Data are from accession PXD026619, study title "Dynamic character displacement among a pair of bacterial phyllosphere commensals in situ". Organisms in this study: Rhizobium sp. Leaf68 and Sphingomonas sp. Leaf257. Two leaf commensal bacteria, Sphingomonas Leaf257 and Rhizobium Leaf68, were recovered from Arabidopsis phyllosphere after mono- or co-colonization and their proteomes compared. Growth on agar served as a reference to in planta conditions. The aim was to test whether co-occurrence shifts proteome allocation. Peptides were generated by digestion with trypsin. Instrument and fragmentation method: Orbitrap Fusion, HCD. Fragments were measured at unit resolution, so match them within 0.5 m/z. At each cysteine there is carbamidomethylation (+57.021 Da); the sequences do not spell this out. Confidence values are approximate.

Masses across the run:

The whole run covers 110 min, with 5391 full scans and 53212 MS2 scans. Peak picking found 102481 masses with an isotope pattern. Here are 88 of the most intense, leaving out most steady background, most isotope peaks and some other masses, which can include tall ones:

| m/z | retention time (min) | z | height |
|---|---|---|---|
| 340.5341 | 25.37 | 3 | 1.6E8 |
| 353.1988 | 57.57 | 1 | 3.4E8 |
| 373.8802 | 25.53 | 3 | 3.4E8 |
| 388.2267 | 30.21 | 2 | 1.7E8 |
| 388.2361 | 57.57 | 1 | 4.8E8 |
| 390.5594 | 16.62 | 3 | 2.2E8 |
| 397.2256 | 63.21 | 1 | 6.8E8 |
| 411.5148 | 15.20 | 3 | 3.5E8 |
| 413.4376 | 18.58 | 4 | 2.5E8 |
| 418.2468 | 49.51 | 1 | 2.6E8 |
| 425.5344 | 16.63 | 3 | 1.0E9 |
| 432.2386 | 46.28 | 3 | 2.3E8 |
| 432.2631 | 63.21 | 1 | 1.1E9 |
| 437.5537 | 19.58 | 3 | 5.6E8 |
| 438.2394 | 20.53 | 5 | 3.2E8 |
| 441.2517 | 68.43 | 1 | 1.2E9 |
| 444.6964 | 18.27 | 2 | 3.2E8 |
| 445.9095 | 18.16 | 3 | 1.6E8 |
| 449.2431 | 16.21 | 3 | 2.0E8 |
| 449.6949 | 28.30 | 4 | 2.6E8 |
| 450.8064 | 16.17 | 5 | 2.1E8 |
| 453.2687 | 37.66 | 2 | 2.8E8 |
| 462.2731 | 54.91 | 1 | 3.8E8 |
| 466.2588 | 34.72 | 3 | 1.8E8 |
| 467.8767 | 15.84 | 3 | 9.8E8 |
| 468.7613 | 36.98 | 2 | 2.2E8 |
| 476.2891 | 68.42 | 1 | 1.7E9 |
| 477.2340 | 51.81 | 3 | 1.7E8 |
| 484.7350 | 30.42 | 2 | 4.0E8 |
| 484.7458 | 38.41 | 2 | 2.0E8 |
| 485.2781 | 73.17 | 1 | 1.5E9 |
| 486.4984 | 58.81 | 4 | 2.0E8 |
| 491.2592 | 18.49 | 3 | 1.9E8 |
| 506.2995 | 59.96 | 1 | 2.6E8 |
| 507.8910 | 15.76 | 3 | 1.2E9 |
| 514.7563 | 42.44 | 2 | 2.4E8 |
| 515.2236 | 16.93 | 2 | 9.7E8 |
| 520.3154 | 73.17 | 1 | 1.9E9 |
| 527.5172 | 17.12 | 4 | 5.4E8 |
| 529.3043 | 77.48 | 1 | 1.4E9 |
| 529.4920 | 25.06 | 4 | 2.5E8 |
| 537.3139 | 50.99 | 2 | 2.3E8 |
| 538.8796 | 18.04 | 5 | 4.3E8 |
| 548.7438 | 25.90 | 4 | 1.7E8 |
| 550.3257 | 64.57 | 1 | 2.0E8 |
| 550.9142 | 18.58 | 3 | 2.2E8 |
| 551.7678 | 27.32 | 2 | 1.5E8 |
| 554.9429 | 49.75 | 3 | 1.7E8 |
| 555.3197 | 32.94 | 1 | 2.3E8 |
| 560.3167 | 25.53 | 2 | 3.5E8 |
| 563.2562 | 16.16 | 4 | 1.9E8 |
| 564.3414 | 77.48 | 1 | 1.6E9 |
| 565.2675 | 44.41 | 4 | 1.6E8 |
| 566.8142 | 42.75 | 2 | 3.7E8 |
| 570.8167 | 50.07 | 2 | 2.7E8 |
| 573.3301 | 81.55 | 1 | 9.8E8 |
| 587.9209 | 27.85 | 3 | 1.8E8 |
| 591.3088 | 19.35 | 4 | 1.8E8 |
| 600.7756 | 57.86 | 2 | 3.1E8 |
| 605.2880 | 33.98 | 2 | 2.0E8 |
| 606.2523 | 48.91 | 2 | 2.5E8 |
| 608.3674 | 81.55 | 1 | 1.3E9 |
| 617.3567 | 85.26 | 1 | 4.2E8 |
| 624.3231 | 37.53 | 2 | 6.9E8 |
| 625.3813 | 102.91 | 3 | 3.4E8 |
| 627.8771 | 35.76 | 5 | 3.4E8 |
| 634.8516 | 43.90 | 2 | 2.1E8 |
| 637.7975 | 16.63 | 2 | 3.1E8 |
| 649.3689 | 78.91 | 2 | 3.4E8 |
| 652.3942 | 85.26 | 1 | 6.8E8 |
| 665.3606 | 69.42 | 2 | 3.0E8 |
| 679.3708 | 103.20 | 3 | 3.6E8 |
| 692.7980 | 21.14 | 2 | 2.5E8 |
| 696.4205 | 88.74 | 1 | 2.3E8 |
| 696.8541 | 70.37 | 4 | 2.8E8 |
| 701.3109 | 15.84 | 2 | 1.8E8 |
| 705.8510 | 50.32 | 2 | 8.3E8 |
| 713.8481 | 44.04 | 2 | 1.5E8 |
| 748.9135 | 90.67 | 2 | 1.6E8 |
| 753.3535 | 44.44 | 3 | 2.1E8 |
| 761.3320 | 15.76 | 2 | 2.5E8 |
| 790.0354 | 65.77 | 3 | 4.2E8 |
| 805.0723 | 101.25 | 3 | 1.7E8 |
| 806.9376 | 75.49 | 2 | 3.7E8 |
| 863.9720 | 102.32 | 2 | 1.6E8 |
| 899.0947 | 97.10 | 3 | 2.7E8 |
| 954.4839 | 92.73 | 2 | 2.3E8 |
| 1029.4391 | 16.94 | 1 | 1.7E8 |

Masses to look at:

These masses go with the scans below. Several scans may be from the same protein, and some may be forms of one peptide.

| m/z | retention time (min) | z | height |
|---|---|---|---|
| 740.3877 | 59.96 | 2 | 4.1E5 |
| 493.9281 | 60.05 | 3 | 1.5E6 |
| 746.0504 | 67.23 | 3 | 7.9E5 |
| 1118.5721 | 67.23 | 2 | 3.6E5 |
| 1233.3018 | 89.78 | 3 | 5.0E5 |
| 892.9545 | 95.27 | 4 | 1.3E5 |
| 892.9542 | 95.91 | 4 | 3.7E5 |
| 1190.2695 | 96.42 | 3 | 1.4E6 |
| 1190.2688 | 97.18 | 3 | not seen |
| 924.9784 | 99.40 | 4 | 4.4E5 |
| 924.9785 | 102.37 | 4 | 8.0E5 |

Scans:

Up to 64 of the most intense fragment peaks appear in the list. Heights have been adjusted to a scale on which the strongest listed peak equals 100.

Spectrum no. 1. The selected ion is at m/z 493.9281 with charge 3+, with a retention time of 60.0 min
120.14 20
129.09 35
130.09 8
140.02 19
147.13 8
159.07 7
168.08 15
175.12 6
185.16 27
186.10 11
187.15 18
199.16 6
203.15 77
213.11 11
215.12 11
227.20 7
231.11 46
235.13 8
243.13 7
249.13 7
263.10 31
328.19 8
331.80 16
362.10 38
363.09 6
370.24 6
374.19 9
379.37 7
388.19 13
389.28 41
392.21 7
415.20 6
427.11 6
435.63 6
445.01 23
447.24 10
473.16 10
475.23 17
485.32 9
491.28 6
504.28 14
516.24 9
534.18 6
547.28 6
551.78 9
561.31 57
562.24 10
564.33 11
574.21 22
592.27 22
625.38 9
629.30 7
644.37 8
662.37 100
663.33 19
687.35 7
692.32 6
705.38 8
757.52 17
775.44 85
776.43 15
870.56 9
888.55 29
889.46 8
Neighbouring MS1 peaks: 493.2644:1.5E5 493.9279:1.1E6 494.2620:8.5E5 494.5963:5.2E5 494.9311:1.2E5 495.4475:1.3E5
Explained peaks: 120.14 = imm F, 129.09 = y1-H2O, 147.13 = y1, 203.15 = a2, 213.11 = b2-H2O, 231.11 = b2, 331.80 = y7^2, 379.37 = y8-H2O^2, 388.19 = y8^2, 389.28 = y4, 445.01 = y9^2, 475.23 = b4-H2O, 485.32 = y10-H2O^2, 504.28 = y5, 551.78 = y11^2, 561.31 = y6, 562.24 = y6 iso1, 592.27 = b5, 625.38 = y12^2, 644.37 = y7-H2O, 662.37 = y7, 663.33 = y7 iso1, 687.35 = b6-H2O, 705.38 = b6, 775.44 = y8, 776.43 = y8 iso1, 888.55 = y9, 889.46 = y9 iso1
ID: TEFDVILTGDGGKK
ID confidence: 99%

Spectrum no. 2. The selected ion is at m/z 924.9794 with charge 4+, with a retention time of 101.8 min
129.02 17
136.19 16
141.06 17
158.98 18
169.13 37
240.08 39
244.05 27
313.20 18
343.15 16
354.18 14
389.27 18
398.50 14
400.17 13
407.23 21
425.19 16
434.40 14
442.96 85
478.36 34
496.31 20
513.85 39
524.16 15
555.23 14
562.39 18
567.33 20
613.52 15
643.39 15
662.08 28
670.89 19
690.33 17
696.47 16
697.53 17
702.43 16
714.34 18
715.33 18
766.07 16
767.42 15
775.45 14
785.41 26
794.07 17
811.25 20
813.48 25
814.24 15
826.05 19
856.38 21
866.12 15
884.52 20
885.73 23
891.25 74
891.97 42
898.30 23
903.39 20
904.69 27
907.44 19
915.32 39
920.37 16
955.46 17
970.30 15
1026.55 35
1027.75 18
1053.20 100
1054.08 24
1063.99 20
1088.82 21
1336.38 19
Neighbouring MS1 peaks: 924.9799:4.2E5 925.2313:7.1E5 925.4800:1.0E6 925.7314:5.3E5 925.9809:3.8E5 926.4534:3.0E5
Explained peaks: 244.05 = b2, 343.15 = b3, 389.27 = y4, 442.96 = b10^2, 478.36 = b11^2, 513.85 = b12^2, 643.39 = b7, 690.33 = b17^2 or y13^2, 714.34 = b8, 775.45 = y8, 785.41 = a9, 813.48 = b9, 884.52 = b10, 891.25 = y28^3, 907.44 = b23-H2O^2, 955.46 = b11, 1026.55 = b12, 1053.20 = y20^2, 1088.82 = y21^2, 1336.38 = y28^2
ID: WGVSAAAAVAAAPAAGGAAAPAAEEKTEFDVILTGDGGKK
ID confidence: 90%

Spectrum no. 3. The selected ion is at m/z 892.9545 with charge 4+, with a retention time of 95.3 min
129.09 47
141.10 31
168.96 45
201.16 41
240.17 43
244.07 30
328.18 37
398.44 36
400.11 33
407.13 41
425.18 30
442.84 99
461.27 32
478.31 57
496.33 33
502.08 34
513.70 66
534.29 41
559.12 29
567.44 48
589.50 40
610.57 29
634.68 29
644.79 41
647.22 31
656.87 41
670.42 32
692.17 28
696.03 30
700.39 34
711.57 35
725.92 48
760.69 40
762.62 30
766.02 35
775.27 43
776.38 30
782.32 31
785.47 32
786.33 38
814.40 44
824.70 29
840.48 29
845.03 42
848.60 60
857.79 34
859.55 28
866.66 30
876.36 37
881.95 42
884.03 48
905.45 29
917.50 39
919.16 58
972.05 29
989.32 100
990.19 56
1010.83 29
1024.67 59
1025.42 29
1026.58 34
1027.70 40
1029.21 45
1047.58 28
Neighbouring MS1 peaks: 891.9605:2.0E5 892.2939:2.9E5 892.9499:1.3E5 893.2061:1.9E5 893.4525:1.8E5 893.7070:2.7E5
Compared with scan 2, the neutral mass is about 128.10 Da lighter. The peaks in common include scan 2's b2 and b12. Shifted by that mass, divided by the ion's charge: scan 2's y8 to 647.22 (y7 here), y20^2 to 989.32 (y19^2 here), y21^2 to 1024.67 (y20^2 here), y28^3 to 848.60 (y27^3 here).
Explained peaks: 129.09 = y1-H2O, 244.07 = b2, 534.29 = y6, 647.22 = y7, 848.60 = y27^3, 859.55 = y9, 905.45 = y17^2, 972.05 = b24-H2O^2, 989.32 = y19^2, 1024.67 = y20^2, 1026.58 = b12, 1047.58 = y35^3
ID: WGVSAAAAVAAAPAAGGAAAPAAEEKTEFDVILTGDGGK
ID confidence: 90%

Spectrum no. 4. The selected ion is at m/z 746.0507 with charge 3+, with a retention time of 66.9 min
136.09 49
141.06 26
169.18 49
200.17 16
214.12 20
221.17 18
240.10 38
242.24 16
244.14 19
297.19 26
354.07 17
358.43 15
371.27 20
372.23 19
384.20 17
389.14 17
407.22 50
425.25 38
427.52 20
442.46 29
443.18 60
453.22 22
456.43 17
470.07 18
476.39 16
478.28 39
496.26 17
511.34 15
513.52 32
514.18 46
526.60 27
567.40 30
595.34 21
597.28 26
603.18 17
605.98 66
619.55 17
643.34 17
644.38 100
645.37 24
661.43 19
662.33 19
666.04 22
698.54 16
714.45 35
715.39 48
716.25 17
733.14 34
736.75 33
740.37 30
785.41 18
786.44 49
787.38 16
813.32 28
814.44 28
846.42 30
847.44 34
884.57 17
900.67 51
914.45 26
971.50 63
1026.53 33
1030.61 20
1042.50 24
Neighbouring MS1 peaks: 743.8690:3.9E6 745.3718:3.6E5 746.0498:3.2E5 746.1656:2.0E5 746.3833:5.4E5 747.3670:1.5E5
Against scan 3, the neutral mass is about 1332.66 Da lighter. Recurring here: scan 3's b2 and b12. Shifted by that mass, divided by the ion's charge: that scan's y20^2 to 358.43 (y7^2 here).
Explained peaks: 244.14 = b2, 358.43 = y7^2, 476.39 = y4, 605.98 = y14^2, 643.34 = b7, 644.38 = y6, 645.37 = y6 iso1, 662.33 = b16^2, 714.45 = b8, 715.39 = y7, 716.25 = y7 iso1, 740.37 = precursor-H2O^3, 785.41 = a9, 786.44 = y8, 787.38 = y8 iso1, 813.32 = b9, 884.57 = b10, 914.45 = y10, 971.50 = y11, 1026.53 = b12, 1042.50 = y12
ID: WGVSAAAAVAAAPAAGGAAAPAAEEK
ID confidence: 99%

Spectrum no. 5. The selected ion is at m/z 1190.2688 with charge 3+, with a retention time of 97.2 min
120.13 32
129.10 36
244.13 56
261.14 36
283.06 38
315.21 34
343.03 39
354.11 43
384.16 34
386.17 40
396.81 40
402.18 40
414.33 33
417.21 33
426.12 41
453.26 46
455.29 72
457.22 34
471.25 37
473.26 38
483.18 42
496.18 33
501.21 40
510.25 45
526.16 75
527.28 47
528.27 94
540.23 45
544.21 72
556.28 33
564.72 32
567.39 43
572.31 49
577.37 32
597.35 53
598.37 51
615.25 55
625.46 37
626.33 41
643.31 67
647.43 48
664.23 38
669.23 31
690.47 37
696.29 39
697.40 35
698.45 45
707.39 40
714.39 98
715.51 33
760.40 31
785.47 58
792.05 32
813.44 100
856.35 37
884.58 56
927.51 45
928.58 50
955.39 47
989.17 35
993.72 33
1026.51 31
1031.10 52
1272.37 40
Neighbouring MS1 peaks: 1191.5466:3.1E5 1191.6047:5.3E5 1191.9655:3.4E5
The same neutral mass as scan 3, in a different charge state, but 2 min later. Shared peaks include that scan's b2, b12, y7 and y19^2.
Explained peaks: 120.13 = imm F, 129.10 = y1-H2O, 244.13 = b2, 261.14 = y3, 315.21 = a3, 501.21 = b5, 572.31 = b6, 643.31 = b7, 647.43 = y7, 707.39 = y21^3, 714.39 = b8, 715.51 = b8 iso1, 760.40 = y8, 813.44 = b9, 884.58 = b10, 989.17 = y19^2, 1026.51 = b12, 1272.37 = y27^2
ID: WGVSAAAAVAAAPAAGGAAAPAAEEKTEFDVILTGDGGK
ID confidence: 90%

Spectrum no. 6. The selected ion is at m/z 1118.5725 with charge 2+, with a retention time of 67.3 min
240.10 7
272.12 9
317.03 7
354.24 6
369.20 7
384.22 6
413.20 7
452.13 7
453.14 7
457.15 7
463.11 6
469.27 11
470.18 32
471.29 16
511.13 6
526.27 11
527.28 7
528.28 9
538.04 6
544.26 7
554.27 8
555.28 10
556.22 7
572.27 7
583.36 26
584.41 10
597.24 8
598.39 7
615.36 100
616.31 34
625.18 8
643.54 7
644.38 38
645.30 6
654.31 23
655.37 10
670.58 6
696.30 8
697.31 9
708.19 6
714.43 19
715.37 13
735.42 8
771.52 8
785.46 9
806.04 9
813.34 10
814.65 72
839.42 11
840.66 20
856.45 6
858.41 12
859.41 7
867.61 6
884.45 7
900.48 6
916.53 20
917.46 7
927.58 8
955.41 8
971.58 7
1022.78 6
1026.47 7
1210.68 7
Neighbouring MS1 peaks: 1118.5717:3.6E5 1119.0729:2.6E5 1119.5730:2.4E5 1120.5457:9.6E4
The same neutral mass as scan 4, in a different charge state and at about the same time. Shared peaks include that scan's b7, b8, b9, b10, b12, y6 and y11.
Explained peaks: 544.26 = a6, 554.27 = b6-H2O, 572.27 = b6, 615.36 = a7, 625.18 = b7-H2O, 643.54 = b7, 644.38 = y6, 645.30 = y6 iso1, 696.30 = b8-H2O, 697.31 = y7-H2O or b8-NH3, 714.43 = b8, 785.46 = a9, 813.34 = b9, 839.42 = y9-H2O, 856.45 = a10, 884.45 = b10, 927.58 = a11, 955.41 = b11, 971.58 = y11, 1026.47 = b12, 1210.68 = y14
ID: WGVSAAAAVAAAPAAGGAAAPAAEEK
ID confidence: 90%

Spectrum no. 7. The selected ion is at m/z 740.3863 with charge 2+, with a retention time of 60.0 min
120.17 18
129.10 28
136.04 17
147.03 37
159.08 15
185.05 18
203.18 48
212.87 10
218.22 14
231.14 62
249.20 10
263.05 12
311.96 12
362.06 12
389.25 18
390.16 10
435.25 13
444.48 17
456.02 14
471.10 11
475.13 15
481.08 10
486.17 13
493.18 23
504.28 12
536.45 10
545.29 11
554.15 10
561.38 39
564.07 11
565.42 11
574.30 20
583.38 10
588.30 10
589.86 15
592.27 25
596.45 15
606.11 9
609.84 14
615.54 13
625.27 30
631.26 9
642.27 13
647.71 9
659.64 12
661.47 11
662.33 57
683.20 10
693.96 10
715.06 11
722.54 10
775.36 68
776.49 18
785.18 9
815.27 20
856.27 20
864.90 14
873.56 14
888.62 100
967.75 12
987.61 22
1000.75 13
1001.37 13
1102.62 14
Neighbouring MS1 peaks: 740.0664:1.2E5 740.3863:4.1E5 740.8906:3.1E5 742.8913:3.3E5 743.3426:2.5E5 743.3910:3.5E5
Same neutral mass as scan 1, at another charge and at about the same time. Recurring here: scan 1's b5, y1, y4, y5, y6, y7, y8 and y9.
Explained peaks: 120.17 = imm F, 129.10 = y1-H2O, 147.03 = y1, 203.18 = a2, 231.14 = b2, 389.25 = y4, 475.13 = b4-H2O, 493.18 = b4, 504.28 = y5, 561.38 = y6, 574.30 = b5-H2O, 592.27 = b5, 662.33 = y7, 775.36 = y8, 776.49 = y8 iso1, 888.62 = y9, 987.61 = y10, 1102.62 = y11
ID: TEFDVILTGDGGKK
ID confidence: 99%

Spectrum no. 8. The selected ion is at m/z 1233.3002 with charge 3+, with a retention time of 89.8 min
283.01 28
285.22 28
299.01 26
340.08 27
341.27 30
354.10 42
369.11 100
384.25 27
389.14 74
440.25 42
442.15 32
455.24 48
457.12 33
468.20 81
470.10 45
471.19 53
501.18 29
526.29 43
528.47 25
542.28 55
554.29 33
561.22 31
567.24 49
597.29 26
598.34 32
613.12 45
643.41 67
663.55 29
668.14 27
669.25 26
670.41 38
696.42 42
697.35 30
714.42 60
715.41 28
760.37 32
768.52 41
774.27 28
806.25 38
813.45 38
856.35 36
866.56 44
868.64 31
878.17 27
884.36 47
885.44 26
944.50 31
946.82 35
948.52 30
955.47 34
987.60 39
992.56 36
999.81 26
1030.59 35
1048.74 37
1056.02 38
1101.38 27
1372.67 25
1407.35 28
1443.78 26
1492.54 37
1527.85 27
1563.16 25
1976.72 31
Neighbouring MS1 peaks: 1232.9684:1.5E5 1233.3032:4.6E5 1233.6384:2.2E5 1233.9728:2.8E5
Explained peaks: 389.14 = y4, 501.18 = b5, 554.29 = b6-H2O, 561.22 = y6, 643.41 = b7, 714.42 = b8, 715.41 = b8 iso1, 813.45 = b9, 884.36 = b10, 885.44 = b10 iso1, 955.47 = b11, 987.60 = y10, 1101.38 = b26-NH3^2, 1407.35 = y30^2, 1492.54 = y32^2, 1527.85 = y33^2, 1563.16 = y34^2
ID: WGVSAAAAVAAAPAAGGAAAPAAEEKTEFDVILTGDGGKK picked at isotope +1
ID confidence: 90%

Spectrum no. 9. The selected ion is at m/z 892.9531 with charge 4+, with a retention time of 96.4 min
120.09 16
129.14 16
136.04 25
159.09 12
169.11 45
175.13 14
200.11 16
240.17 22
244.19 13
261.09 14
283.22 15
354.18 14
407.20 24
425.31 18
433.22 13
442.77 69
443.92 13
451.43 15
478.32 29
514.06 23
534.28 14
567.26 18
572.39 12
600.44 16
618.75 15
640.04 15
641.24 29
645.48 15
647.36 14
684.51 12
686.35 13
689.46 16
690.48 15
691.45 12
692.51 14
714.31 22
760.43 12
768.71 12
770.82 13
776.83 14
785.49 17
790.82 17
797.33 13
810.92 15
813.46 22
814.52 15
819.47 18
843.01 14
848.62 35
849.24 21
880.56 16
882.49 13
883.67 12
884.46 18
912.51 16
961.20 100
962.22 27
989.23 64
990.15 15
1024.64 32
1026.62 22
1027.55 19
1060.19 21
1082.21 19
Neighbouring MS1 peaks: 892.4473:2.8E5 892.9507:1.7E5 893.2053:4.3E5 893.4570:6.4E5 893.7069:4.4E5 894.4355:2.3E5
Same neutral mass as scan 5, at another charge. Recurring here: that scan's b8, b9, b10, b12, y3, y7, y8 and y19^2.
Explained peaks: 120.09 = imm F, 129.14 = y1-H2O, 159.09 = imm W, 244.19 = b2 or y3-NH3, 261.09 = y3, 433.22 = y5, 442.77 = b10^2, 534.28 = y6, 572.39 = b6, 647.36 = y7, 714.31 = b8, 760.43 = y8, 813.46 = b9, 814.52 = b9 iso1, 848.62 = y27^3, 884.46 = b10, 989.23 = y19^2, 1024.64 = y20^2, 1026.62 = b12, 1060.19 = y21^2
ID: WGVSAAAAVAAAPAAGGAAAPAAEEKTEFDVILTGDGGK
ID confidence: 90%

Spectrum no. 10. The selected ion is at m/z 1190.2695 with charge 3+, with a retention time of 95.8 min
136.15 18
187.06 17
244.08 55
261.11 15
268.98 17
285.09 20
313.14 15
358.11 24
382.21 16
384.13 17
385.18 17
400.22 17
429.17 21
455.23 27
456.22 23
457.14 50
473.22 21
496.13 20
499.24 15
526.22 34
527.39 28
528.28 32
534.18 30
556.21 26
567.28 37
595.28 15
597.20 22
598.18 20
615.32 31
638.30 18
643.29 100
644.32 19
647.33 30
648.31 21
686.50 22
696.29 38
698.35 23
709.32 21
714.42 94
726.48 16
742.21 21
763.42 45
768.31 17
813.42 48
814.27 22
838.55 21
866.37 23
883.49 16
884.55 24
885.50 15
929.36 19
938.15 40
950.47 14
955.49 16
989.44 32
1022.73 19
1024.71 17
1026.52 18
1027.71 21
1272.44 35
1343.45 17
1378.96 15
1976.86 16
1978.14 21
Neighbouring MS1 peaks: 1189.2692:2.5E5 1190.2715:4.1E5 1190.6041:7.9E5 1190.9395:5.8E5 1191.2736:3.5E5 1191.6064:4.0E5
The same precursor as scan 5. Shared peaks include scan 5's b8, b9, b10, b12, y3, y7, y19^2 and y27^2.
Explained peaks: 187.06 = y2-NH3, 244.08 = b2, 261.11 = y3, 358.11 = y4-H2O or b8^2, 473.22 = a5, 534.18 = y6, 615.32 = a7, 643.29 = b7, 644.32 = b7 iso1, 647.33 = y7, 696.29 = b8-H2O, 714.42 = b8, 813.42 = b9, 814.27 = b9 iso1, 884.55 = b10, 885.50 = b10 iso1, 955.49 = b11, 989.44 = y19^2, 1024.71 = y20^2, 1026.52 = b12, 1272.44 = y27^2, 1343.45 = y29^2, 1378.96 = y30^2, 1976.86 = y19
ID: WGVSAAAAVAAAPAAGGAAAPAAEEKTEFDVILTGDGGK
ID confidence: 90%

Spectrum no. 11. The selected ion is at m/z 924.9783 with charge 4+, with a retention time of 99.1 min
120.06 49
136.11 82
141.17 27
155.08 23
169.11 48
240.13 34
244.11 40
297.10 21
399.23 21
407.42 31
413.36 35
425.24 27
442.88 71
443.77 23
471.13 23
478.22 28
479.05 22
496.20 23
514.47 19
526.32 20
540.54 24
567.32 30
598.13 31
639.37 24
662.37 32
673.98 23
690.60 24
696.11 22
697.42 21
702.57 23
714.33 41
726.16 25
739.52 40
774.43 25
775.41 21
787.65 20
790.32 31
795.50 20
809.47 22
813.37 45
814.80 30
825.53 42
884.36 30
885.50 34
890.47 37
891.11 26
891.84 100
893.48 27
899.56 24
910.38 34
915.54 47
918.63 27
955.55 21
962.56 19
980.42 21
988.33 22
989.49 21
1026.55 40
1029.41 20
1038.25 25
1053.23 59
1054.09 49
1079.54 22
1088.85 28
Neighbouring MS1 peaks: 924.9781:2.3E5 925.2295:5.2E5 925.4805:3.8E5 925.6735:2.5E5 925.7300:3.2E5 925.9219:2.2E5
Same precursor as scan 2, but 3 min earlier. The peaks in common include scan 2's b8, b9, b10, b11, b12, y8, y20^2 and y21^2.
Explained peaks: 120.06 = imm F, 244.11 = b2, 662.37 = y7, 702.57 = y20^3, 714.33 = b8, 726.16 = y21^3 or b18^2, 775.41 = y8, 813.37 = b9, 884.36 = b10, 955.55 = b11, 1026.55 = b12, 1053.23 = y20^2, 1079.54 = y21-H2O^2, 1088.85 = y21^2
ID: WGVSAAAAVAAAPAAGGAAAPAAEEKTEFDVILTGDGGKK
ID confidence: 90%

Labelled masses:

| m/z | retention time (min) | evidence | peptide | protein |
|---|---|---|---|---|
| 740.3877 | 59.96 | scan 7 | TEFDVILTGDGGKK | rplL |
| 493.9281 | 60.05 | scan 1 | TEFDVILTGDGGKK | rplL |
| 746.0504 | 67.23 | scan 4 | WGVSAAAAVAAAPAAGGAAAPAAEEK | rplL |
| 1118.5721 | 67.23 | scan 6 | WGVSAAAAVAAAPAAGGAAAPAAEEK | rplL |
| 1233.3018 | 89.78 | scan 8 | WGVSAAAAVAAAPAAGGAAAPAAEEKTEFDVILTGDGGKK picked at isotope +1 | rplL |
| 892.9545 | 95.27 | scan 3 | WGVSAAAAVAAAPAAGGAAAPAAEEKTEFDVILTGDGGK | rplL |
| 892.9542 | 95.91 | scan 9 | WGVSAAAAVAAAPAAGGAAAPAAEEKTEFDVILTGDGGK | rplL |
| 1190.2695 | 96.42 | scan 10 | WGVSAAAAVAAAPAAGGAAAPAAEEKTEFDVILTGDGGK | rplL |
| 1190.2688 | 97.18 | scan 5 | WGVSAAAAVAAAPAAGGAAAPAAEEKTEFDVILTGDGGK | rplL |
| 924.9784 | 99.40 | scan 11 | WGVSAAAAVAAAPAAGGAAAPAAEEKTEFDVILTGDGGKK | rplL |
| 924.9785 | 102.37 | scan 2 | WGVSAAAAVAAAPAAGGAAAPAAEEKTEFDVILTGDGGKK | rplL |

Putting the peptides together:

- Scans 1, 2, 3, 4, 5, 6, 7, 8, 9, 10 and 11: 4 peptides of Large ribosomal subunit protein bL12 (rplL, A0A147J0E5, Sphingomonas sanguinis). These scans cover residues 30-69 of its 124 residues.